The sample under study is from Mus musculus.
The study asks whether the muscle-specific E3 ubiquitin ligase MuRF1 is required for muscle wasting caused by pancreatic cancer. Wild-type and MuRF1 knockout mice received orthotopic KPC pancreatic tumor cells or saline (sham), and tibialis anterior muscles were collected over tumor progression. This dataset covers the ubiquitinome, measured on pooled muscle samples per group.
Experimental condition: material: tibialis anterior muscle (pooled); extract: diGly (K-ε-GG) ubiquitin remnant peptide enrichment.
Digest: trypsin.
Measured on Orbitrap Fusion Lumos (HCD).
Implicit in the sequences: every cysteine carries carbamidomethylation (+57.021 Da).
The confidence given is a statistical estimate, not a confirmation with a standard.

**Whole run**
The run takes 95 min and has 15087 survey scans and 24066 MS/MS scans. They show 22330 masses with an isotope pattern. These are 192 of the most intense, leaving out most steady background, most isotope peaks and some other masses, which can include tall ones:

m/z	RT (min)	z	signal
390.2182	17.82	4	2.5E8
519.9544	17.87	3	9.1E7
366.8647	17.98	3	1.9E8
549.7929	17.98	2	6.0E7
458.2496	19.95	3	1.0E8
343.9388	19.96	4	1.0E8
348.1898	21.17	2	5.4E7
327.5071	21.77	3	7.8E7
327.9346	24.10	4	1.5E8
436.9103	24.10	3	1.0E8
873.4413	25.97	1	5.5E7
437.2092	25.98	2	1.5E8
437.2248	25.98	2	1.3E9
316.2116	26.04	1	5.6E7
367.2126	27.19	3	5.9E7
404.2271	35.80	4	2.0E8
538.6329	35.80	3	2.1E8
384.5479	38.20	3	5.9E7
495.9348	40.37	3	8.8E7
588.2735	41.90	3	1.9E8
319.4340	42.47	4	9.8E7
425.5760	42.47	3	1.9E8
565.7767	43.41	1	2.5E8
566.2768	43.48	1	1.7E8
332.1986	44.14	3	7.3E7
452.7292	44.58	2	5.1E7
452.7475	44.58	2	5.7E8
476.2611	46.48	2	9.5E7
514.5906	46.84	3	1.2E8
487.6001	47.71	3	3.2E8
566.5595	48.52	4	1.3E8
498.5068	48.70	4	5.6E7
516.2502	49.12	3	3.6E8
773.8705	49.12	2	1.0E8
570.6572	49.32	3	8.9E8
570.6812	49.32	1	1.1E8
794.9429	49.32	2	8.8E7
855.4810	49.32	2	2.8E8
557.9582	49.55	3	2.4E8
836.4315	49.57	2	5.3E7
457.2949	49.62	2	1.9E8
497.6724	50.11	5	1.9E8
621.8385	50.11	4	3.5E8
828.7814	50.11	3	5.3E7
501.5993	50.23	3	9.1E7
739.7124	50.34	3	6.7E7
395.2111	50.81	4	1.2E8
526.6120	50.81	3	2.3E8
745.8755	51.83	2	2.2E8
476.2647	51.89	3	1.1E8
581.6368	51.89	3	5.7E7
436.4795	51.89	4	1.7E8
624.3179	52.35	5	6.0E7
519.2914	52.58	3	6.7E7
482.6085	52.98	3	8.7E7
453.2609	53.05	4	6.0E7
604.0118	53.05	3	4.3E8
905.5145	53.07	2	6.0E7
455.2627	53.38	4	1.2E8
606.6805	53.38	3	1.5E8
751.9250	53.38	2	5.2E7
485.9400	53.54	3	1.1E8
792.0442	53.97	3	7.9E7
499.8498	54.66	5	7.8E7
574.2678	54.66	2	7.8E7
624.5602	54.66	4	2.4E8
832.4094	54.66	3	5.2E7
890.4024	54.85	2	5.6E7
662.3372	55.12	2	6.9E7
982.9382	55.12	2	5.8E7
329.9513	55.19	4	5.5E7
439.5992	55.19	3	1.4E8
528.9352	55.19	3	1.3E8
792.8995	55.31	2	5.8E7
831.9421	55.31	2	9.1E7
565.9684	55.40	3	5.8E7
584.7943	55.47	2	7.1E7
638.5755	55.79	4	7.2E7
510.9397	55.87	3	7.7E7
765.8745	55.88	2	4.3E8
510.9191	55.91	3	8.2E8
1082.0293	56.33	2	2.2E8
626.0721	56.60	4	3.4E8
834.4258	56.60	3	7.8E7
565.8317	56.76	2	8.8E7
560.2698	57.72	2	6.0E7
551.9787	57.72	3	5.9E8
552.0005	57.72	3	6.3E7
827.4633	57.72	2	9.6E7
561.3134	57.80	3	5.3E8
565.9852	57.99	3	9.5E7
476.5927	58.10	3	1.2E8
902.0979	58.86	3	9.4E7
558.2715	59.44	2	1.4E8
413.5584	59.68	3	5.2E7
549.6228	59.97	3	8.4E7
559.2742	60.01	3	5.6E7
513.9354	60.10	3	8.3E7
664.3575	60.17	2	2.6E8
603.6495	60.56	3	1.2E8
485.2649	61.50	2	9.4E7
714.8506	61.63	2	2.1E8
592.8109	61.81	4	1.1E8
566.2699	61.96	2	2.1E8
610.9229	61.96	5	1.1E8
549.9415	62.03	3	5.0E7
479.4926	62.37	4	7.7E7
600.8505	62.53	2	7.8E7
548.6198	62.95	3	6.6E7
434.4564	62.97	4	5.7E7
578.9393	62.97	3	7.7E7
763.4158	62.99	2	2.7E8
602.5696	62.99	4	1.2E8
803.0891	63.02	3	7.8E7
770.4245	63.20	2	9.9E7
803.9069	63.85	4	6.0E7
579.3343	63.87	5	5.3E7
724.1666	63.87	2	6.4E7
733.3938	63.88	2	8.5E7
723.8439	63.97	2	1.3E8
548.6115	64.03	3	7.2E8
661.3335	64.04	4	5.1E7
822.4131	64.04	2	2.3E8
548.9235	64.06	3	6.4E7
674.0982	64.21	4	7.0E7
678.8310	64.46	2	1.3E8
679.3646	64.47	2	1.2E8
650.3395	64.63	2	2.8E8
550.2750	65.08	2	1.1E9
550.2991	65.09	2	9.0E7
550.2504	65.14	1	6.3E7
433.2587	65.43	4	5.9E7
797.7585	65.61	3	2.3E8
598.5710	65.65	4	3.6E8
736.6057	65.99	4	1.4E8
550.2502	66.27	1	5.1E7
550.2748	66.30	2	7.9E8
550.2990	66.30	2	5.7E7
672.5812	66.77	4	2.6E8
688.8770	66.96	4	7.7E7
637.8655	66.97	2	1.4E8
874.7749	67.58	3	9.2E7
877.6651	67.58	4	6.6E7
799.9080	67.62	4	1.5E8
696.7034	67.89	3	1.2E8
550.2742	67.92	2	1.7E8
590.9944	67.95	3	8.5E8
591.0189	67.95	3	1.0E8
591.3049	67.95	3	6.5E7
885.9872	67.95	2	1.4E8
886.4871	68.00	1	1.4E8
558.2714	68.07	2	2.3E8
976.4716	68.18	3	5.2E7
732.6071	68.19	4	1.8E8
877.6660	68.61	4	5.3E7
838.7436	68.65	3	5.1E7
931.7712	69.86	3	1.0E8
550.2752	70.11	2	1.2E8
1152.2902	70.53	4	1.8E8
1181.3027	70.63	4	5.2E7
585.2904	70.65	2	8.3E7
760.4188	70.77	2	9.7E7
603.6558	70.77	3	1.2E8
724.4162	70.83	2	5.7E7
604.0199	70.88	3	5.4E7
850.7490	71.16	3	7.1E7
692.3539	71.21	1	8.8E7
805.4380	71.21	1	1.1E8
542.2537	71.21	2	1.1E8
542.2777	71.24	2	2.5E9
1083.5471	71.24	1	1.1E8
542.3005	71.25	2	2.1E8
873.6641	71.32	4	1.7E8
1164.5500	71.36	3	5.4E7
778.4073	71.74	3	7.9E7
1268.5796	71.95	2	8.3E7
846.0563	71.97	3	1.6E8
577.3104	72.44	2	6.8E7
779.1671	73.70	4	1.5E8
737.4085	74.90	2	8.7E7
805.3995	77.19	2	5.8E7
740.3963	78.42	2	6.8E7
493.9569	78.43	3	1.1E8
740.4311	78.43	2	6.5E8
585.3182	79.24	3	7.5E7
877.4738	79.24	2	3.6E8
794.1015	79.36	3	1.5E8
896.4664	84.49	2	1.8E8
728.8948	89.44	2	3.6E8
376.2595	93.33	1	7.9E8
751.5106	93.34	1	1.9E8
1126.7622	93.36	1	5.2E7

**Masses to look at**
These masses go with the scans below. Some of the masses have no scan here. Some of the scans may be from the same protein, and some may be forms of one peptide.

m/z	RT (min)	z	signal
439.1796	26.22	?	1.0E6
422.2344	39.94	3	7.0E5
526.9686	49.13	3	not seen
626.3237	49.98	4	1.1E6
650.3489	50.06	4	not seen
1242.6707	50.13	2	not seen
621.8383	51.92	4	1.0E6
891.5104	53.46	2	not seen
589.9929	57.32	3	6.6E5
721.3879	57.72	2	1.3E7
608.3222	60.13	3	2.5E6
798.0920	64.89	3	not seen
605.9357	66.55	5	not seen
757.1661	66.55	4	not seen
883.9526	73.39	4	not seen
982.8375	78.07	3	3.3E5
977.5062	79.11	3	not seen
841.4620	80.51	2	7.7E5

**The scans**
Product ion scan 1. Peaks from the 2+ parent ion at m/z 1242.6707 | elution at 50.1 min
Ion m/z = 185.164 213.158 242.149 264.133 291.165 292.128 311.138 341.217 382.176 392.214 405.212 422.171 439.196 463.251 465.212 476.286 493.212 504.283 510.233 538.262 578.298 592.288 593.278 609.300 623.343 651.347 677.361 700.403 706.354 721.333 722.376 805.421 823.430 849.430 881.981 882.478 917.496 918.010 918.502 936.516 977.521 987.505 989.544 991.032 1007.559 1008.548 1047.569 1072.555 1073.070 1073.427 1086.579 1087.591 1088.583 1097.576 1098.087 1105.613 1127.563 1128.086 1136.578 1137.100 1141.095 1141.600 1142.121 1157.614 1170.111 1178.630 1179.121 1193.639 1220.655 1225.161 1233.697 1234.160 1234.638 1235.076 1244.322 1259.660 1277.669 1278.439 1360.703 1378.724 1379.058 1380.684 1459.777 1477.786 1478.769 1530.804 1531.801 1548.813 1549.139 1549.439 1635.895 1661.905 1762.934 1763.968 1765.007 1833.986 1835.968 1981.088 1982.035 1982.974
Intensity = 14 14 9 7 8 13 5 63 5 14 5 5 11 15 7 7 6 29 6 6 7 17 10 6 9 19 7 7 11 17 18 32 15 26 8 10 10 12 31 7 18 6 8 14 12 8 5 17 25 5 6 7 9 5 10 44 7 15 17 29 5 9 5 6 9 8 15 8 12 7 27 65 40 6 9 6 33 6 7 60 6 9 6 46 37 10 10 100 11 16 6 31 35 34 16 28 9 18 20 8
Ranked matches: {"VIQYFATIAVTGDKKKEEATSGK": "99%"}
From: Myosin-4 (Myh4, Q5SX39) (or a close relative)
Identified fragments: [(291.165, "y3"), (392.214, "y4"), (463.251, "y5"), (592.288, "y6"), (721.333, "y7"), (849.430, "y8"), (977.521, "y9"), (1105.613, "y10"), (1220.655, "y11"), (1277.669, "y12"), (1378.724, "y13"), (1477.786, "y14"), (1548.813, "y15"), (1661.905, "y16"), (1762.934, "y17"), (881.981, "y17^2+"), (1833.986, "y18"), (917.496, "y18^2+"), (1981.088, "y19"), (991.032, "y19^2+"), (1072.555, "y20^2+"), (1136.578, "y21^2+"), (213.158, "b2"), (341.217, "b3"), (504.283, "b4"), (651.347, "b5"), (722.376, "b6"), (823.430, "b7"), (936.516, "b8"), (1007.559, "b9"), (1635.895, "b15"), (1097.576, "b20^2+"), (1141.095, "b21^2+"), (1087.591, "y10-H2O"), (1088.583, "y10-NH3"), (1259.660, "y12-H2O"), (1360.703, "y13-H2O"), (1459.777, "y14-H2O"), (1530.804, "y15-H2O"), (1531.801, "y15-NH3"), (1128.086, "y21-NH3^2+"), (805.421, "b7-H2O"), (918.502, "b8-H2O"), (989.544, "b9-H2O"), (185.164, "a2"), (476.286, "a4"), (1234.160, "p-NH3^2+"), (242.149, "internal-IQ"), (264.133, "internal-QY-CO"), (292.128, "internal-QY"), (311.138, "internal-YF"), (382.176, "internal-YFA"), (405.212, "internal-IQY"), (439.196, "internal-QYF"), (510.233, "internal-QYFA"), (882.478, "y17^2+ M+1"), (1098.087, "b20^2+ M+1"), (1141.600, "b21^2+ M+1")]

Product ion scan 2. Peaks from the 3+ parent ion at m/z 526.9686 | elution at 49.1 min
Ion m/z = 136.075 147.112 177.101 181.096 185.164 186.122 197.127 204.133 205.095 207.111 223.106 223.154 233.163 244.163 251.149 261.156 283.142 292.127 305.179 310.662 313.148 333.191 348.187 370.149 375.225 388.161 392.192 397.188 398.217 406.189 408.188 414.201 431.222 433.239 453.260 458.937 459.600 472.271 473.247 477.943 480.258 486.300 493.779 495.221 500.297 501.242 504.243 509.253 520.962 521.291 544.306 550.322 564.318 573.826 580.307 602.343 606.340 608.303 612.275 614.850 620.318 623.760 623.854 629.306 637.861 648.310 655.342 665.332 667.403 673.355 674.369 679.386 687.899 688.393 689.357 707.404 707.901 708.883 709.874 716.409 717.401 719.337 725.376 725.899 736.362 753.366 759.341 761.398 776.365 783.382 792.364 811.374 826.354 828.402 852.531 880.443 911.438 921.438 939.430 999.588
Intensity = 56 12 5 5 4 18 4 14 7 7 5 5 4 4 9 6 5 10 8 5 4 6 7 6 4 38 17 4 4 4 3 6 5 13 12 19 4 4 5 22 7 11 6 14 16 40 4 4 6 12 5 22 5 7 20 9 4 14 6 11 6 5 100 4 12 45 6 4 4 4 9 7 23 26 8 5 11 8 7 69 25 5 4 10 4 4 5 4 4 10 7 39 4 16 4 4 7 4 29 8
Ranked matches: {"FGKFIRIHFGATGK": "99%"}
From: Myosin-4 (Myh4, Q5SX39) (or a close relative)
Identified fragments: [(147.112, "y1"), (204.133, "y2"), (305.179, "y3"), (433.239, "y5"), (580.307, "y6"), (493.779, "y9^2+"), (550.322, "y10^2+"), (623.854, "y11^2+"), (687.899, "y12^2+"), (458.937, "y12^3+"), (716.409, "y13^2+"), (477.943, "y13^3+"), (205.095, "b2"), (333.191, "b3"), (480.258, "b4"), (375.225, "b6^2+"), (999.588, "b8"), (500.297, "b8^2+"), (573.826, "b9^2+"), (602.343, "b10^2+"), (637.861, "b11^2+"), (688.393, "b12^2+"), (186.122, "y2-H2O"), (614.850, "y11-H2O^2+"), (707.404, "y13-H2O^2+"), (679.386, "b12-H2O^2+"), (707.901, "b13-H2O^2+"), (177.101, "a2"), (520.962, "p-H2O^3+"), (521.291, "p-NH3^3+"), (398.217, "internal-IHF")]

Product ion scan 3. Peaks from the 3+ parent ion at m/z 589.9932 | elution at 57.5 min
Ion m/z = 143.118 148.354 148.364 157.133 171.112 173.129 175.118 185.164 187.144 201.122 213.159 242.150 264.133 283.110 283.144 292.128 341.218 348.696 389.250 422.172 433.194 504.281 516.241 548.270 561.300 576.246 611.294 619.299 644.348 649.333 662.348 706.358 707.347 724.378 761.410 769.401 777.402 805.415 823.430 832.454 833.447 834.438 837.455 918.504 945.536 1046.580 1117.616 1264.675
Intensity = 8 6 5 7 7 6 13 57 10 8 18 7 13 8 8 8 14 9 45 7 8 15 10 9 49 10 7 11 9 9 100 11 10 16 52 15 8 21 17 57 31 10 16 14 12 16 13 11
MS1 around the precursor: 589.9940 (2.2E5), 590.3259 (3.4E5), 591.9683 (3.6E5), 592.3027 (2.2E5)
Against scan 1, this peptide measures about 716.37 Da lighter. Shared peaks include scan 1's b2, b3, b4 and b7. Moved by the same mass: scan 1's y10 to 389.250 (y2 here), y12 to 561.300 (y4 here), y13 to 662.348 (y5 here), y14 to 761.410 (y6 here), y15 to 832.454 (y7 here).
Ranked matches: {"VIQYFATIAVTGDK[GG]K": "95%"}
From: Myosin-4 (Myh4, Q5SX39) (or a close relative)
Identified fragments: [(389.250, "y2"), (561.300, "y4"), (662.348, "y5"), (761.410, "y6"), (832.454, "y7"), (945.536, "y8"), (1046.580, "y9"), (1117.616, "y10"), (213.159, "b2"), (341.218, "b3"), (504.281, "b4"), (823.430, "b7"), (1264.675, "b12"), (644.348, "y5-H2O"), (769.401, "y13-H2O^2+"), (805.415, "b7-H2O"), (918.504, "b8-H2O"), (185.164, "a2"), (143.118, "internal-AV-CO"), (171.112, "internal-AV"), (173.129, "internal-VT-CO"), (201.122, "internal-VT"), (242.150, "internal-IQ"), (264.133, "internal-QY-CO"), (292.128, "internal-QY"), (516.241, "internal-TGDK[GG]")]

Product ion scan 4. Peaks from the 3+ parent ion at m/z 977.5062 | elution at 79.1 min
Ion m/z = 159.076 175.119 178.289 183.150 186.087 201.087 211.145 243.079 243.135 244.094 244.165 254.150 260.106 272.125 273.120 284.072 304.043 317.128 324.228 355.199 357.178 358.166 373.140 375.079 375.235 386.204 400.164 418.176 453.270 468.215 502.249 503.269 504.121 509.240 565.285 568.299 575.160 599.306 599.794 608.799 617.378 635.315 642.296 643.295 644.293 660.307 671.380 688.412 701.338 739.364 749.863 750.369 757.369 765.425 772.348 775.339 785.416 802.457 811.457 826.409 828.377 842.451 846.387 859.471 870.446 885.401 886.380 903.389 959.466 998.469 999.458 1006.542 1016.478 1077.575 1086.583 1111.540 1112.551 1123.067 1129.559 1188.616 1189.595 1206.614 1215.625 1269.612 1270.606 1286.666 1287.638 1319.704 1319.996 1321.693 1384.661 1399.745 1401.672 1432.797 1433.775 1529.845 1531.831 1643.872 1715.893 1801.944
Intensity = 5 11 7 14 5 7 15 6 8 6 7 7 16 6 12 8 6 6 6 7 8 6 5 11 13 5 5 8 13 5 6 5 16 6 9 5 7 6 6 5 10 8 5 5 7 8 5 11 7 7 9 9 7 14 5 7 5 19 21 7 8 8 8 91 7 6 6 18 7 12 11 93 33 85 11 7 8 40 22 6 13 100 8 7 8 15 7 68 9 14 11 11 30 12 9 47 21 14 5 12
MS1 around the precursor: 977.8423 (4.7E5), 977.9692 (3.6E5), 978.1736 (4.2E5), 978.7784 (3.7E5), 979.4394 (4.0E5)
Ranked matches: {"MQGTLEDQIISANPLLEAFGNAK[GG]TVR": "99%"}
From: Myosin-4 (Myh4, Q5SX39) (or a close relative)
Identified fragments: [(175.119, "y1"), (375.235, "y3"), (617.378, "y4"), (688.412, "y5"), (802.457, "y6"), (859.471, "y7"), (1006.542, "y8"), (1077.575, "y9"), (1206.614, "y10"), (1319.704, "y11"), (1432.797, "y12"), (1529.845, "y13"), (765.425, "y13^2+"), (1643.872, "y14"), (1801.944, "y16"), (260.106, "b2"), (317.128, "b3"), (418.176, "b4"), (660.307, "b6"), (775.339, "b7"), (903.389, "b8"), (1016.478, "b9"), (1129.559, "b10"), (1287.638, "b12"), (1401.672, "b13"), (671.380, "y5-NH3"), (785.416, "y6-NH3"), (842.451, "y7-NH3"), (1188.616, "y10-H2O"), (1189.595, "y10-NH3"), (243.079, "b2-NH3"), (400.164, "b4-H2O"), (642.296, "b6-H2O"), (998.469, "b9-H2O"), (999.458, "b9-NH3"), (1111.540, "b10-H2O"), (1269.612, "b12-H2O"), (1270.606, "b12-NH3"), (1384.661, "b13-NH3"), (159.076, "internal-GT"), (183.150, "internal-PL-CO"), (186.087, "internal-QG"), (201.087, "internal-EA"), (211.145, "internal-PL"), (243.135, "internal-LE"), (244.094, "internal-DQ"), (273.120, "internal-SAN"), (324.228, "internal-PLL"), (357.178, "internal-DQI"), (386.204, "internal-ISAN"), (453.270, "internal-PLLE"), (1112.551, "b10-H2O M+1")]

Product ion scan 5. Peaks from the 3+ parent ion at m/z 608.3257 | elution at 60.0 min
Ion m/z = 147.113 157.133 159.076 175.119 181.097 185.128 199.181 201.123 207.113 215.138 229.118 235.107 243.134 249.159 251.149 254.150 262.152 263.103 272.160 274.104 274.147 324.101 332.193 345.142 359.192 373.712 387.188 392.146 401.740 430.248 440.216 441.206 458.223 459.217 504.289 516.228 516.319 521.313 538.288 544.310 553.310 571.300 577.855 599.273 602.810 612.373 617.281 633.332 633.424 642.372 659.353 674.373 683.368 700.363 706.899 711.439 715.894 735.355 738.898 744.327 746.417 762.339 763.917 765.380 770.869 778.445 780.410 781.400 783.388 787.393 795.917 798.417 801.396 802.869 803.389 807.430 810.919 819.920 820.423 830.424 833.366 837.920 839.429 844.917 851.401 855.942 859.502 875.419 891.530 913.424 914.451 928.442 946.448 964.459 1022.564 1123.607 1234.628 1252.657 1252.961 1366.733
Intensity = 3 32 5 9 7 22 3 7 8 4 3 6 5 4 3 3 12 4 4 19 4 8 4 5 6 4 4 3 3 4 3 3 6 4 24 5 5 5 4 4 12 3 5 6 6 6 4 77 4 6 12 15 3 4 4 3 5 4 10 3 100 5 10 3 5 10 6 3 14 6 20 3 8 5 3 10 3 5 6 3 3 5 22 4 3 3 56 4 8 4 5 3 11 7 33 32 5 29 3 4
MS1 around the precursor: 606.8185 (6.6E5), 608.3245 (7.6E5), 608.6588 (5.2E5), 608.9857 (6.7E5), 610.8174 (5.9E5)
Ranked matches: {"LASADIETYLLEK[GG]SR": "99%"}
From: Myosin-4 (Myh4, Q5SX39) (or a close relative)
Identified fragments: [(175.119, "y1"), (262.152, "y2"), (504.289, "y3"), (633.332, "y4"), (746.417, "y5"), (373.712, "y5^2+"), (859.502, "y6"), (430.248, "y6^2+"), (1022.564, "y7"), (1123.607, "y8"), (1252.657, "y9"), (683.368, "y10^2+"), (819.920, "y13^2+"), (185.128, "b2"), (272.160, "b3"), (458.223, "b5"), (571.300, "b6"), (801.396, "b8"), (964.459, "b9"), (781.400, "b13^2+"), (553.310, "y8-H2O^2+"), (1234.628, "y9-H2O"), (674.373, "y10-H2O^2+"), (810.919, "y13-H2O^2+"), (254.150, "b3-H2O"), (440.216, "b5-H2O"), (783.388, "b8-H2O"), (946.448, "b9-H2O"), (157.133, "a2"), (159.076, "internal-AS"), (201.123, "internal-DI-CO"), (215.138, "internal-IE-CO"), (229.118, "internal-DI"), (243.134, "internal-IE"), (274.104, "internal-SAD"), (345.142, "internal-ASAD"), (387.188, "internal-SADI"), (441.206, "internal-EK[GG]S-H2O"), (459.217, "internal-EK[GG]S"), (820.423, "y13^2+ M+1")]

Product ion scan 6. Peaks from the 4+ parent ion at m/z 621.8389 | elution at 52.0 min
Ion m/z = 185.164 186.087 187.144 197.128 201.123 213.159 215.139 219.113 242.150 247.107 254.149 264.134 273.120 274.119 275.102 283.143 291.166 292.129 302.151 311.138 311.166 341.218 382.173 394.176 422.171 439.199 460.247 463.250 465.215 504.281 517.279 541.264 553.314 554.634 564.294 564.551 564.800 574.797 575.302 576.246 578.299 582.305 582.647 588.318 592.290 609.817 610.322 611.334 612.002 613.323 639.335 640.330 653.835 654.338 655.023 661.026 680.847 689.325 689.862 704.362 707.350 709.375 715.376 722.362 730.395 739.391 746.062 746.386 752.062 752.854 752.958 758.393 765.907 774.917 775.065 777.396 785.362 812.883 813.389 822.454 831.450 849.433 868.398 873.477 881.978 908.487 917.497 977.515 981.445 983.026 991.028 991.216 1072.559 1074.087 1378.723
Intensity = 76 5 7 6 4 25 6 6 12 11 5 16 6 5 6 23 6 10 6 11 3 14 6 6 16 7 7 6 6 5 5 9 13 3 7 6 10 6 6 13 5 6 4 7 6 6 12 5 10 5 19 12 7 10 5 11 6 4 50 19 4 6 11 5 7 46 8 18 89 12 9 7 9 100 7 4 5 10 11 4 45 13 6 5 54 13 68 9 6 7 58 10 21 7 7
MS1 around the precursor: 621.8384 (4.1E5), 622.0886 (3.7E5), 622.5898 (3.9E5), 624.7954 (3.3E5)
Same neutral mass as scan 1, in a different charge state, but 2 min later. Recurring here: that scan's y6, y8, y9, y13, y17^2+, y18^2+, y19^2+ and y20^2+.
Ranked matches: {"VIQYFATIAVTGDKKKEEATSGK": "99%"}
From: Myosin-4 (Myh4, Q5SX39) (or a close relative)
Identified fragments: [(291.166, "y3"), (463.250, "y5"), (592.290, "y6"), (849.433, "y8"), (977.515, "y9"), (553.314, "y10^2+"), (639.335, "y12^2+"), (1378.723, "y13"), (689.862, "y13^2+"), (460.247, "y13^3+"), (739.391, "y14^2+"), (774.917, "y15^2+"), (831.450, "y16^2+"), (554.634, "y16^3+"), (881.978, "y17^2+"), (588.318, "y17^3+"), (917.497, "y18^2+"), (612.002, "y18^3+"), (991.028, "y19^2+"), (661.026, "y19^3+"), (1072.559, "y20^2+"), (715.376, "y20^3+"), (213.159, "b2"), (341.218, "b3"), (504.281, "b4"), (680.847, "y13-H2O^2+"), (730.395, "y14-H2O^2+"), (765.907, "y15-H2O^2+"), (822.454, "y16-H2O^2+"), (873.477, "y17-NH3^2+"), (908.487, "y18-H2O^2+"), (185.164, "a2"), (187.144, "internal-TI-CO"), (197.128, "internal-TI-H2O"), (201.123, "internal-VT"), (215.139, "internal-TI"), (219.113, "internal-FA"), (242.150, "internal-IQ"), (264.134, "internal-QY-CO"), (283.143, "internal-YF-CO"), (292.129, "internal-QY"), (311.138, "internal-YF"), (382.173, "internal-YFA"), (439.199, "internal-QYF")]

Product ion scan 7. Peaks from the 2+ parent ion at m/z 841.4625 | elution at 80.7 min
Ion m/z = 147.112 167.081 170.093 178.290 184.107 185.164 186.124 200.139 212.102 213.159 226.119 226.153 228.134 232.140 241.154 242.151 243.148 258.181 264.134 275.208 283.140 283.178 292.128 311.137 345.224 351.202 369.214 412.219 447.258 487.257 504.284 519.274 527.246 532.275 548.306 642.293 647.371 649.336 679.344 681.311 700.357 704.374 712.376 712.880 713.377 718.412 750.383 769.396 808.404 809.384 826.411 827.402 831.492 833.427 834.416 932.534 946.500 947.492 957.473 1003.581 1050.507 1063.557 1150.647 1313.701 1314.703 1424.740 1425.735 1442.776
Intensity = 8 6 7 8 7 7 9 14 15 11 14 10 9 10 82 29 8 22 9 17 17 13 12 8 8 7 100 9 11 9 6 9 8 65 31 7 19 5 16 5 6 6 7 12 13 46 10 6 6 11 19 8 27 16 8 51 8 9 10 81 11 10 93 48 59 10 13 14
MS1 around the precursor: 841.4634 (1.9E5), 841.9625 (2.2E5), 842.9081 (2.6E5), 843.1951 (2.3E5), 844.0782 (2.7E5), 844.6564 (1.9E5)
Ranked matches: {"[Formyl]-VIQYFATIAVTGDKK": "85%"}
From: Myosin-4 (Myh4, Q5SX39) (or a close relative)
Identified fragments: [(147.112, "y1"), (275.208, "y2"), (447.258, "y4"), (548.306, "y5"), (647.371, "y6"), (718.412, "y7"), (831.492, "y8"), (932.534, "y9"), (1003.581, "y10"), (1150.647, "y11"), (1313.701, "y12"), (241.154, "b2"), (369.214, "b3"), (532.275, "b4"), (679.344, "b5"), (750.383, "b6"), (258.181, "y2-NH3"), (1424.740, "y13-NH3"), (712.376, "y13-H2O^2+"), (712.880, "y13-NH3^2+"), (351.202, "b3-H2O"), (833.427, "b7-H2O"), (946.500, "b8-H2O"), (947.492, "b8-NH3"), (213.159, "a2"), (504.284, "a4"), (242.151, "internal-IQ"), (264.134, "internal-QY-CO"), (292.128, "internal-QY"), (311.137, "internal-YF"), (713.377, "y13-NH3^2+ M+1"), (1314.703, "y12 M+1"), (1425.735, "y13-NH3 M+1")]

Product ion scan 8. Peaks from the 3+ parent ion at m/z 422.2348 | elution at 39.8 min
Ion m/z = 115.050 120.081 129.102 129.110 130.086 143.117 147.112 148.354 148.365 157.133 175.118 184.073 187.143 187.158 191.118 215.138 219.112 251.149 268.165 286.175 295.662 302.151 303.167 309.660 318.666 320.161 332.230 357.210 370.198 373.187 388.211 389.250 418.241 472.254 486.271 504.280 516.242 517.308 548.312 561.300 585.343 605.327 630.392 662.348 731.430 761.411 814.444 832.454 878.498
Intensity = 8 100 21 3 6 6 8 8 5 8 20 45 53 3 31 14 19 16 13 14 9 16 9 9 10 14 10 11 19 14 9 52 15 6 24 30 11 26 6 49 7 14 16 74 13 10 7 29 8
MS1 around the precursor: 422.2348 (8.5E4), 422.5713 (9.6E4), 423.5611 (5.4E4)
Compared with scan 3, this peptide measures about 503.28 Da lighter. The peaks in common include that scan's y2, y4, y5 and y7. Shifted by that mass: scan 3's b7 to 320.161 (b3 here), b12 to 761.411 (b8 here).
Ranked matches: {"FATIAVTGDK[GG]K": "99%"}
From: Myosin-4 (Myh4, Q5SX39) (or a close relative)
Identified fragments: [(147.112, "y1"), (389.250, "y2"), (561.300, "y4"), (662.348, "y5"), (832.454, "y7"), (219.112, "b2"), (320.161, "b3"), (504.280, "b5"), (761.411, "b8"), (129.102, "y1-H2O"), (130.086, "y1-NH3"), (814.444, "y7-H2O"), (302.151, "b3-H2O"), (486.271, "b5-H2O"), (585.343, "b6-H2O"), (191.118, "a2"), (187.143, "internal-TI-CO"), (215.138, "internal-TI"), (268.165, "internal-ATI-H2O"), (286.175, "internal-ATI"), (357.210, "internal-ATIA"), (516.242, "internal-TGDK[GG]"), (120.081, "immonium F")]

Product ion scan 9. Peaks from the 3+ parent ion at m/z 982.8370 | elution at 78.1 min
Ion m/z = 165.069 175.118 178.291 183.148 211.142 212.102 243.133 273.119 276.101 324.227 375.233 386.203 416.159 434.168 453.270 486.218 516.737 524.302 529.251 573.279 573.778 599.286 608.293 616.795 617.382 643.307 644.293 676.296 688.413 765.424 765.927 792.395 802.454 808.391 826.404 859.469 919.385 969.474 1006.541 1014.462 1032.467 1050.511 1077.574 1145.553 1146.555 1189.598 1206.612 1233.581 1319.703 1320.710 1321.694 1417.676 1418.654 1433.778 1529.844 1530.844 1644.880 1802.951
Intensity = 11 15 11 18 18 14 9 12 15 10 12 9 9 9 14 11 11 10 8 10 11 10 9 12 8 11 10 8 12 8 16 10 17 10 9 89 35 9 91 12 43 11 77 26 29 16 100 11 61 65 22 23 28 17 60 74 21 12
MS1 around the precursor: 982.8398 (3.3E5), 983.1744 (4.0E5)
Relative to scan 4, this peptide measures about 15.99 Da heavier. Shared peaks include that scan's y6, y7, y8, y9, y10, y11, y13 and y13^2+. Moved by the same mass: that scan's b2 to 276.101, b4 to 434.168, b6 to 676.296, b8 to 919.385, b9 to 1032.467.
Ranked matches: {"M[Oxidation]QGTLEDQIISANPLLEAFGNAK[GG]TVR": "99%"}
From: Myosin-4 (Myh4, Q5SX39) (or a close relative)
Identified fragments: [(175.118, "y1"), (375.233, "y3"), (617.382, "y4"), (688.413, "y5"), (802.454, "y6"), (859.469, "y7"), (1006.541, "y8"), (1077.574, "y9"), (1206.612, "y10"), (1319.703, "y11"), (1529.844, "y13"), (765.424, "y13^2+"), (276.101, "b2"), (434.168, "b4"), (676.296, "b6"), (919.385, "b8"), (1032.467, "b9"), (1145.553, "b10"), (1417.676, "b13"), (1189.598, "y10-NH3"), (212.102, "b2-CH4SO"), (416.159, "b4-H2O"), (529.251, "b5-H2O"), (1014.462, "b9-H2O"), (183.148, "internal-PL-CO"), (211.142, "internal-PL"), (243.133, "internal-LE"), (273.119, "internal-SAN"), (324.227, "internal-PLL"), (386.203, "internal-ISAN"), (453.270, "internal-PLLE"), (486.218, "internal-LEDQ"), (1146.555, "b10 M+1"), (1320.710, "y11 M+1"), (1530.844, "y13 M+1")]

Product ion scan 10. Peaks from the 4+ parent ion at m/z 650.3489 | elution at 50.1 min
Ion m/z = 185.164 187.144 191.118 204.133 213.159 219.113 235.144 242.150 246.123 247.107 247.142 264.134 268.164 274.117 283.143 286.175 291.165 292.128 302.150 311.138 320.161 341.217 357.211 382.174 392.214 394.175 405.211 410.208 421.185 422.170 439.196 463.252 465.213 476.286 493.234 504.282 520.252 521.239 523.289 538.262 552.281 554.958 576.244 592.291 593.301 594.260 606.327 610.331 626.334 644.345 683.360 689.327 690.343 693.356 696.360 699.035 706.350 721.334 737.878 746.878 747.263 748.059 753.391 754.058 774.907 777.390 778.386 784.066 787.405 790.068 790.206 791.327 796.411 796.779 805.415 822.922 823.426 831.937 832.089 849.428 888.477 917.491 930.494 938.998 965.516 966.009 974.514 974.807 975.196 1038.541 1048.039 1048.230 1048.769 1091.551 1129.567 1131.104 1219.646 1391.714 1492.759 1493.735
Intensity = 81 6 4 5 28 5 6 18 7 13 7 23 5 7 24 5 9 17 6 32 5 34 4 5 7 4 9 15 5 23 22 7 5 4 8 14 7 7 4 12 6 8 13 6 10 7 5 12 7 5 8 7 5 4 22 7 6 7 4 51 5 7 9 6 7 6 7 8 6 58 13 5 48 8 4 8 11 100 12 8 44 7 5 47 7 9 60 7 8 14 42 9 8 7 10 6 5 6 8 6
Against scan 1, this peptide measures about 114.04 Da heavier. Shared peaks include that scan's b4, b7, y3, y4, y5, y6, y7 and y8. Shifted by that mass, divided by the ion's charge: scan 1's y9 to 1091.551, y10 to 1219.646, y12 to 1391.714, y13 to 1492.759, y17^2+ to 938.998.
Ranked matches: {"VIQYFATIAVTGDKK[GG]KEEATSGK": "70%", "VIQYFATIAVTGDK[GG]KKEEATSGK": "25%"}
From: Myosin-4 (Myh4, Q5SX39) (or a close relative)
Identified fragments, assuming the first: [(204.133, "y2"), (291.165, "y3"), (392.214, "y4"), (463.252, "y5"), (592.291, "y6"), (721.334, "y7"), (849.428, "y8"), (1091.551, "y9"), (1219.646, "y10"), (610.331, "y10^2+"), (1391.714, "y12"), (696.360, "y12^2+"), (1492.759, "y13"), (746.878, "y13^2+"), (796.411, "y14^2+"), (831.937, "y15^2+"), (554.958, "y15^3+"), (888.477, "y16^2+"), (938.998, "y17^2+"), (626.334, "y17^3+"), (974.514, "y18^2+"), (1048.039, "y19^2+"), (699.035, "y19^3+"), (1129.567, "y20^2+"), (753.391, "y20^3+"), (213.159, "b2"), (341.217, "b3"), (504.282, "b4"), (823.426, "b7"), (737.878, "y13-H2O^2+"), (787.405, "y14-H2O^2+"), (822.922, "y15-H2O^2+"), (930.494, "y17-NH3^2+"), (965.516, "y18-H2O^2+"), (966.009, "y18-NH3^2+"), (805.415, "b7-H2O"), (185.164, "a2"), (476.286, "a4"), (191.118, "internal-FA-CO"), (219.113, "internal-FA"), (242.150, "internal-IQ"), (264.134, "internal-QY-CO"), (268.164, "internal-ATI-H2O"), (283.143, "internal-YF-CO"), (286.175, "internal-ATI"), (292.128, "internal-QY"), (302.150, "internal-FAT-H2O"), (311.138, "internal-YF"), (320.161, "internal-FAT"), (357.211, "internal-ATIA"), (382.174, "internal-YFA"), (405.211, "internal-IQY"), (439.196, "internal-QYF"), (552.281, "internal-IQYF")]

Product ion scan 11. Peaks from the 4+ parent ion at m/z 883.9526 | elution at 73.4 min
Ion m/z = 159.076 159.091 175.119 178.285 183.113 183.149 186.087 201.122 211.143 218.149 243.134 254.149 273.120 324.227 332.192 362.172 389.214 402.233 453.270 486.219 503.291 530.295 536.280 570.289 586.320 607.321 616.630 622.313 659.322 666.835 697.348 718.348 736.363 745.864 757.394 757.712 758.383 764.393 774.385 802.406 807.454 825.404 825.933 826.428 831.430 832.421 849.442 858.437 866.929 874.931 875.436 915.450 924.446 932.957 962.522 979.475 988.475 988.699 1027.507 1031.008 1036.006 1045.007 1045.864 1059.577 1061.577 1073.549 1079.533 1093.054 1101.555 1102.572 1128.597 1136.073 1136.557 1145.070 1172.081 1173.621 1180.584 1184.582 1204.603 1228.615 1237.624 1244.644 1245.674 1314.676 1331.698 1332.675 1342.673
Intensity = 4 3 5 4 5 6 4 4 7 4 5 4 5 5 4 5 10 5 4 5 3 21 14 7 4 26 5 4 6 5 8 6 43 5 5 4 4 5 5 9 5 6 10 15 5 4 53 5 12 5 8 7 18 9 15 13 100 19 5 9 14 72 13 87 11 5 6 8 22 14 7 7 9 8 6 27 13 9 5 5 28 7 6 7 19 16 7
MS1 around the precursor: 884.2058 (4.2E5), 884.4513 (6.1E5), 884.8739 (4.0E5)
Ranked matches: {"KKEEATSGK[GG]MQGTLEDQIISANPLLEAFGNAK": "95%"}
From: Myosin-4 (Myh4, Q5SX39) (or a close relative)
Identified fragments: [(218.149, "y2"), (332.192, "y3"), (389.214, "y4"), (536.280, "y5"), (607.321, "y6"), (736.363, "y7"), (849.442, "y8"), (962.522, "y9"), (1059.577, "y10"), (530.295, "y10^2+"), (1173.621, "y11"), (1244.644, "y12"), (1331.698, "y13"), (586.320, "b5"), (774.385, "b7"), (831.430, "b8"), (1073.549, "b9"), (1204.603, "b10"), (1332.675, "b11"), (666.835, "b11^2+"), (745.864, "b13^2+"), (802.406, "b14^2+"), (866.929, "b15^2+"), (924.446, "b16^2+"), (616.630, "b16^3+"), (988.475, "b17^2+"), (659.322, "b17^3+"), (1045.007, "b18^2+"), (1101.555, "b19^2+"), (1145.070, "b20^2+"), (1180.584, "b21^2+"), (1237.624, "b22^2+"), (825.404, "b22^3+"), (1342.673, "b24^2+"), (201.122, "y2-NH3"), (718.348, "y7-H2O"), (832.421, "y8-NH3"), (1314.676, "y13-NH3"), (915.450, "b16-H2O^2+"), (979.475, "b17-H2O^2+"), (1036.006, "b18-H2O^2+"), (1093.054, "b19-NH3^2+"), (1136.073, "b20-H2O^2+"), (1136.557, "b20-NH3^2+"), (1172.081, "b21-NH3^2+"), (1228.615, "b22-H2O^2+"), (159.076, "internal-GT"), (183.149, "internal-PL-CO"), (186.087, "internal-QG"), (211.143, "internal-PL"), (243.134, "internal-LE"), (273.120, "internal-SAN"), (324.227, "internal-PLL"), (453.270, "internal-PLLE"), (486.219, "internal-LEDQ")]

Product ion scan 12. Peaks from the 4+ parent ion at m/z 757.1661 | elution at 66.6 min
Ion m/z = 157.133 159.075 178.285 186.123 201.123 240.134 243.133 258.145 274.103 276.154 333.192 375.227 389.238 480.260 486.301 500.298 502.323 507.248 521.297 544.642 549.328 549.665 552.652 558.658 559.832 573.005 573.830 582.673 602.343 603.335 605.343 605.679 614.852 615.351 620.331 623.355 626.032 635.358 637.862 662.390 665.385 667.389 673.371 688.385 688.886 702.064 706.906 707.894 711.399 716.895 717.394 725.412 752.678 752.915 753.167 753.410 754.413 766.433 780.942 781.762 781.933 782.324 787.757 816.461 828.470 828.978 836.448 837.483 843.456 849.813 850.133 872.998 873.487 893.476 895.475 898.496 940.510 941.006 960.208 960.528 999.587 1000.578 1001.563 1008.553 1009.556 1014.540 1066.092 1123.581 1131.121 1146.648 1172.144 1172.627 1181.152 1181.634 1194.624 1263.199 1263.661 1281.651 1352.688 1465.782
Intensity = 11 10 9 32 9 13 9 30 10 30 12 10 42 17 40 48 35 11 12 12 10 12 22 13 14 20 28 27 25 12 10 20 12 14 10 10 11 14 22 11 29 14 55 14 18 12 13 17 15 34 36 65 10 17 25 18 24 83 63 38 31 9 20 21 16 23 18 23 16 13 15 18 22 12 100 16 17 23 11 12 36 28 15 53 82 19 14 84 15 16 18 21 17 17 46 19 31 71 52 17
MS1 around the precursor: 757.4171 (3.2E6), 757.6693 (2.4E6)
Relative to scan 2, this peptide measures about 1446.75 Da heavier. Recurring here: scan 2's b4, b6^2+, b8, b8^2+, b9^2+, b10^2+, b11^2+ and b12^2+. Shifted by that mass, divided by the ion's charge: scan 2's y13^3+ to 960.208 (y26^3+ here).
Ranked matches: {"FGKFIRIHFGATGKLASADIETYLLEK": "99%"}
From: Myosin-4 (Myh4, Q5SX39) (or a close relative)
Identified fragments: [(276.154, "y2"), (389.238, "y3"), (502.323, "y4"), (665.385, "y5"), (766.433, "y6"), (895.475, "y7"), (1008.553, "y8"), (1123.581, "y9"), (1194.624, "y10"), (1281.651, "y11"), (1352.688, "y12"), (1465.782, "y13"), (940.510, "y18^2+"), (898.496, "y24^3+"), (960.208, "y26^3+"), (333.192, "b3"), (480.260, "b4"), (375.227, "b6^2+"), (999.587, "b8"), (500.298, "b8^2+"), (1146.648, "b9"), (573.830, "b9^2+"), (602.343, "b10^2+"), (637.862, "b11^2+"), (688.385, "b12^2+"), (716.895, "b13^2+"), (780.942, "b14^2+"), (837.483, "b15^2+"), (558.658, "b15^3+"), (872.998, "b16^2+"), (1009.556, "b19^2+"), (673.371, "b19^3+"), (1066.092, "b20^2+"), (1181.152, "b22^2+"), (787.757, "b22^3+"), (960.528, "b26^3+"), (258.145, "y2-H2O"), (1263.661, "y11-H2O"), (707.894, "b13-H2O^2+"), (828.470, "b15-H2O^2+"), (828.978, "b15-NH3^2+"), (1172.144, "b22-H2O^2+"), (1172.627, "b22-NH3^2+"), (752.915, "p-NH3^4+"), (159.075, "internal-TG"), (186.123, "internal-GK"), (243.133, "internal-IE"), (274.103, "internal-SAD"), (507.248, "internal-IETY"), (688.886, "b12^2+ M+1"), (717.394, "b13^2+ M+1"), (753.167, "p-NH3^4+ M+1"), (941.006, "y18^2+ M+1")]

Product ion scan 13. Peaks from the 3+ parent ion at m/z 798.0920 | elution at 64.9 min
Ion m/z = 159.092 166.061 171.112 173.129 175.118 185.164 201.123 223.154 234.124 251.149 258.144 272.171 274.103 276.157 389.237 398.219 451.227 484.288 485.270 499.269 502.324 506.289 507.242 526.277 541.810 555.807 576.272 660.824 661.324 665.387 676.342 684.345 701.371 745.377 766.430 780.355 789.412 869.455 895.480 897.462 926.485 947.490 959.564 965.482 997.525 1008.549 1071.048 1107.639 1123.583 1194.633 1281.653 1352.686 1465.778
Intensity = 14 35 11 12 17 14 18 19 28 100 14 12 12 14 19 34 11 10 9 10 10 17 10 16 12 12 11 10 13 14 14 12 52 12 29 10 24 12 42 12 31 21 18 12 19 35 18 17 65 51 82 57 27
Ranked matches: {"IHFGATGK[GG]LASADIETYLLEK via the M+1 peak": "99%"}
From: Myosin-4 (Myh4, Q5SX39) (or a close relative)
Identified fragments: [(276.157, "y2"), (389.237, "y3"), (502.324, "y4"), (665.387, "y5"), (766.430, "y6"), (895.480, "y7"), (1008.549, "y8"), (1123.583, "y9"), (1194.633, "y10"), (1281.653, "y11"), (1352.686, "y12"), (1465.778, "y13"), (997.525, "y18^2+"), (1071.048, "y19^2+"), (251.149, "b2"), (398.219, "b3"), (526.277, "b5"), (684.345, "b7"), (926.485, "b8"), (555.807, "b10^2+"), (258.144, "y2-H2O"), (223.154, "a2"), (274.103, "internal-SAD"), (484.288, "internal-GK[GG]LA"), (507.242, "internal-IETY")]

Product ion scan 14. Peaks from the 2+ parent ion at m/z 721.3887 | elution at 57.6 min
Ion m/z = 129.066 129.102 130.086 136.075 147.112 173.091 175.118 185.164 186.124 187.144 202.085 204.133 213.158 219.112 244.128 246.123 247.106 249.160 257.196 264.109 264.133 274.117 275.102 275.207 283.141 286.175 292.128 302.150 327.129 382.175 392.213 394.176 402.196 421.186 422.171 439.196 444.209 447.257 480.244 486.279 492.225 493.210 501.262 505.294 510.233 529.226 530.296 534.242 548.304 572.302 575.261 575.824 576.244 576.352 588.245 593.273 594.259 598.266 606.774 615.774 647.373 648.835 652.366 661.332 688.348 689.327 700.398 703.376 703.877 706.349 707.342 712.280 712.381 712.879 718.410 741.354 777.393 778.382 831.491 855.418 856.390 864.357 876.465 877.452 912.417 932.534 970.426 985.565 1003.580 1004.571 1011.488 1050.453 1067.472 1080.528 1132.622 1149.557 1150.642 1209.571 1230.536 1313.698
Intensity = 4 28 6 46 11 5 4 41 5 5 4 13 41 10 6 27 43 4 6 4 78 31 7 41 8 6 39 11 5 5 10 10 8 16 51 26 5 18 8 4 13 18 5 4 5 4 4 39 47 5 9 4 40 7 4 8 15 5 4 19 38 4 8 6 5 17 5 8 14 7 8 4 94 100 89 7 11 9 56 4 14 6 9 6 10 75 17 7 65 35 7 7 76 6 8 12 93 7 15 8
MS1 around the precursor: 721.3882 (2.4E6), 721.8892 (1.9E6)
Relative to scan 7, the neutral mass is about 240.15 Da lighter. The peaks in common include that scan's y5, y6, y7, y8, y9, y10, y11 and y12. Shifted by that mass: that scan's b4 to 292.128 (b2 here), b5 to 439.196 (b3 here), b6 to 510.233 (b4 here).
Ranked matches: {"QYFATIAVTGDKK": "99%"}
From: Myosin-4 (Myh4, Q5SX39) (or a close relative)
Identified fragments: [(147.112, "y1"), (275.207, "y2"), (447.257, "y4"), (548.304, "y5"), (647.373, "y6"), (718.410, "y7"), (831.491, "y8"), (932.534, "y9"), (1003.580, "y10"), (1150.642, "y11"), (575.824, "y11^2+"), (1313.698, "y12"), (292.128, "b2"), (439.196, "b3"), (510.233, "b4"), (129.102, "y1-H2O"), (130.086, "y1-NH3"), (257.196, "y2-H2O"), (530.296, "y5-H2O"), (700.398, "y7-H2O"), (985.565, "y10-H2O"), (1132.622, "y11-H2O"), (648.835, "y12-NH3^2+"), (274.117, "b2-H2O"), (275.102, "b2-NH3"), (421.186, "b3-H2O"), (422.171, "b3-NH3"), (492.225, "b4-H2O"), (493.210, "b4-NH3"), (593.273, "b5-H2O"), (594.259, "b5-NH3"), (706.349, "b6-H2O"), (707.342, "b6-NH3"), (777.393, "b7-H2O"), (778.382, "b7-NH3"), (876.465, "b8-H2O"), (877.452, "b8-NH3"), (1149.557, "b11-H2O"), (264.133, "a2"), (712.381, "p-H2O^2+"), (712.879, "p-NH3^2+"), (173.091, "internal-AT"), (219.112, "internal-FA"), (244.128, "internal-DK"), (286.175, "internal-ATI"), (382.175, "internal-YFA"), (402.196, "internal-TGDK"), (136.075, "immonium Y")]

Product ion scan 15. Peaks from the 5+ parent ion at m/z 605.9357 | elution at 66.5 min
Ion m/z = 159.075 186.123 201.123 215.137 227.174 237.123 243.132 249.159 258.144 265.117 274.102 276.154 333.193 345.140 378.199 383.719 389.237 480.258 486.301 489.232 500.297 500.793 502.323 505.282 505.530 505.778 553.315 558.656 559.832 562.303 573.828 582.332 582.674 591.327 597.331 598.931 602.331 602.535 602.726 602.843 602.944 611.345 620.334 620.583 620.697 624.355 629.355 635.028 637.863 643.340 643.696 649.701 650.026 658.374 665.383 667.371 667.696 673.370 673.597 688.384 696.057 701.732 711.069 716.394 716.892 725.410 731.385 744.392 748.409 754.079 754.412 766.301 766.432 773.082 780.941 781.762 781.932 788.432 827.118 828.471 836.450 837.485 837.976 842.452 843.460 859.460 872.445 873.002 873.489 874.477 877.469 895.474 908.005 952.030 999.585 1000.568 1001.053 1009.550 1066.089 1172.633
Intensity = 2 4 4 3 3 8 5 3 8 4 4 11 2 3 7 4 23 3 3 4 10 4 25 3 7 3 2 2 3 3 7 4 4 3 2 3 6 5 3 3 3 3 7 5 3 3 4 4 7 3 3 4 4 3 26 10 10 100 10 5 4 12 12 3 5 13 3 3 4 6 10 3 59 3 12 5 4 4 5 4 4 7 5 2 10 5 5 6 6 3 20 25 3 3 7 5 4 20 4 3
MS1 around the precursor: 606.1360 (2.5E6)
Same neutral mass as scan 12, at another charge and at about the same time. The peaks in common include scan 12's b19^3+, b20^2+, y2, y3, y4, y5, y6 and y7.
Ranked matches: {"FGKFIRIHFGATGKLASADIETYLLEK": "99%"}
From: Myosin-4 (Myh4, Q5SX39) (or a close relative)
Identified fragments: [(276.154, "y2"), (389.237, "y3"), (502.323, "y4"), (665.383, "y5"), (766.432, "y6"), (383.719, "y6^2+"), (895.474, "y7"), (562.303, "y9^2+"), (333.193, "b3"), (480.258, "b4"), (999.585, "b8"), (500.297, "b8^2+"), (573.828, "b9^2+"), (602.331, "b10^2+"), (637.863, "b11^2+"), (688.384, "b12^2+"), (716.892, "b13^2+"), (780.941, "b14^2+"), (837.485, "b15^2+"), (558.656, "b15^3+"), (873.002, "b16^2+"), (582.332, "b16^3+"), (611.345, "b17^3+"), (952.030, "b18^2+"), (635.028, "b18^3+"), (1009.550, "b19^2+"), (673.370, "b19^3+"), (1066.089, "b20^2+"), (711.069, "b20^3+"), (754.079, "b21^3+"), (258.144, "y2-H2O"), (877.469, "y7-H2O"), (788.432, "y14-H2O^2+"), (629.355, "b11-NH3^2+"), (828.471, "b15-H2O^2+"), (908.005, "b17-NH3^2+"), (1172.633, "b22-NH3^2+"), (602.535, "p-NH3^5+"), (159.075, "internal-TG"), (186.123, "internal-GK"), (215.137, "internal-IE-CO"), (227.174, "internal-LL"), (237.123, "internal-TY-CO"), (243.132, "internal-IE"), (265.117, "internal-TY"), (274.102, "internal-SAD"), (345.140, "internal-ASAD"), (378.199, "internal-TYL"), (754.412, "b21^3+ M+1")]

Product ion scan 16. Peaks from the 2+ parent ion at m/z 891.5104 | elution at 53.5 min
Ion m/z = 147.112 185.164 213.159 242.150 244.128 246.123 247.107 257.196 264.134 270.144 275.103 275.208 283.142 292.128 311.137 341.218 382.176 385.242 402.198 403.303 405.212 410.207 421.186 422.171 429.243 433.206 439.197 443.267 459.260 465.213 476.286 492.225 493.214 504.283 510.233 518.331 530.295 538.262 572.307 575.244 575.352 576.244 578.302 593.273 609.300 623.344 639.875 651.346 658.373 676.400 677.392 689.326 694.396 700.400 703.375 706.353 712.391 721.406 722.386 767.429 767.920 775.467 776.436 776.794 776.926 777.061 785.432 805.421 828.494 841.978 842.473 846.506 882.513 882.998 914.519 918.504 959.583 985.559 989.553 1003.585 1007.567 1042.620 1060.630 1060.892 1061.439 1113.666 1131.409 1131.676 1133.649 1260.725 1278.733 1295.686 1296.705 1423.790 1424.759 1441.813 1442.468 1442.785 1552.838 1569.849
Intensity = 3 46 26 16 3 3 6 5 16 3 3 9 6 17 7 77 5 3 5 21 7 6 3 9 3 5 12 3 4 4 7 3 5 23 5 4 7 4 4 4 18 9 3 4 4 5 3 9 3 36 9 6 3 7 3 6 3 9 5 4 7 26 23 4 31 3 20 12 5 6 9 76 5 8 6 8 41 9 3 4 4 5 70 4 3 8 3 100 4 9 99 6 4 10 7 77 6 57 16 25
Against scan 6, the neutral mass is about 702.32 Da lighter. The peaks in common include that scan's b2, b3 and b4. Shifted by that mass, divided by the ion's charge: scan 6's y8 to 147.112 (y1 here), y13 to 676.400 (y6 here), y19^2+ to 639.875 (y12^2+ here), y20^2+ to 721.406 (y13^2+ here).
Ranked matches: {"VIQYFATIAVTGDKKK": "99%"}
From: Myosin-4 (Myh4, Q5SX39) (or a close relative)
Identified fragments: [(147.112, "y1"), (275.208, "y2"), (403.303, "y3"), (518.331, "y4"), (575.352, "y5"), (676.400, "y6"), (775.467, "y7"), (846.506, "y8"), (959.583, "y9"), (1060.630, "y10"), (1131.676, "y11"), (1278.733, "y12"), (639.875, "y12^2+"), (1441.813, "y13"), (721.406, "y13^2+"), (1569.849, "y14"), (785.432, "y14^2+"), (841.978, "y15^2+"), (213.159, "b2"), (341.218, "b3"), (504.283, "b4"), (651.346, "b5"), (722.386, "b6"), (1007.567, "b9"), (257.196, "y2-H2O"), (828.494, "y8-H2O"), (1042.620, "y10-H2O"), (1113.666, "y11-H2O"), (1260.725, "y12-H2O"), (1423.790, "y13-H2O"), (1424.759, "y13-NH3"), (712.391, "y13-H2O^2+"), (1552.838, "y14-NH3"), (776.436, "y14-H2O^2+"), (776.926, "y14-NH3^2+"), (805.421, "b7-H2O"), (918.504, "b8-H2O"), (989.553, "b9-H2O"), (185.164, "a2"), (476.286, "a4"), (694.396, "a6"), (882.513, "p-H2O^2+"), (882.998, "p-NH3^2+"), (242.150, "internal-IQ"), (244.128, "internal-DK"), (264.134, "internal-QY-CO"), (283.142, "internal-YF-CO"), (292.128, "internal-QY"), (311.137, "internal-YF"), (382.176, "internal-YFA"), (385.242, "internal-TIAV"), (402.198, "internal-TGDK"), (405.212, "internal-IQY"), (429.243, "internal-GDKK"), (439.197, "internal-QYF"), (510.233, "internal-QYFA"), (842.473, "y15^2+ M+1")]

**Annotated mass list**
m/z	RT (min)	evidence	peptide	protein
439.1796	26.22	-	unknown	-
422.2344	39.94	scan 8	FATIAVTGDK[GG]K	Myh4 (or a close relative)
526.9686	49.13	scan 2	FGKFIRIHFGATGK	Myh4 (or a close relative)
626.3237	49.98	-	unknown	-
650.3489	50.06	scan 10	VIQYFATIAVTGDKK[GG]KEEATSGK (site uncertain)	Myh4 (or a close relative)
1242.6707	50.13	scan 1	VIQYFATIAVTGDKKKEEATSGK	Myh4 (or a close relative)
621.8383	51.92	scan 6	VIQYFATIAVTGDKKKEEATSGK	Myh4 (or a close relative)
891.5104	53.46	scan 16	VIQYFATIAVTGDKKK	Myh4 (or a close relative)
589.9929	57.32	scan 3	VIQYFATIAVTGDK[GG]K	Myh4 (or a close relative)
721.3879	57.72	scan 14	QYFATIAVTGDKK	Myh4 (or a close relative)
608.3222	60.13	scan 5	LASADIETYLLEK[GG]SR	Myh4 (or a close relative)
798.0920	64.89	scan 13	IHFGATGK[GG]LASADIETYLLEK via the M+1 peak	Myh4 (or a close relative)
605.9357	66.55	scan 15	FGKFIRIHFGATGKLASADIETYLLEK	Myh4 (or a close relative)
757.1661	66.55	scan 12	FGKFIRIHFGATGKLASADIETYLLEK	Myh4 (or a close relative)
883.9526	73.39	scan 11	KKEEATSGK[GG]MQGTLEDQIISANPLLEAFGNAK	Myh4 (or a close relative)
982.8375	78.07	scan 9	M[Oxidation]QGTLEDQIISANPLLEAFGNAK[GG]TVR	Myh4 (or a close relative)
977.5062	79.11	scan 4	MQGTLEDQIISANPLLEAFGNAK[GG]TVR	Myh4 (or a close relative)
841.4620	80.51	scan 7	[Formyl]-VIQYFATIAVTGDKK	Myh4 (or a close relative)

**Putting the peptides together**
- Scans 1, 2, 3, 4, 5, 6, 7, 8, 9, 10, 11, 12, 13, 14, 15 and 16: 11 peptides of Myosin-4 (Myh4, Q5SX39). These scans cover residues 192-240 and 247-275 of its 1939 residues. Each could also come from a close relative.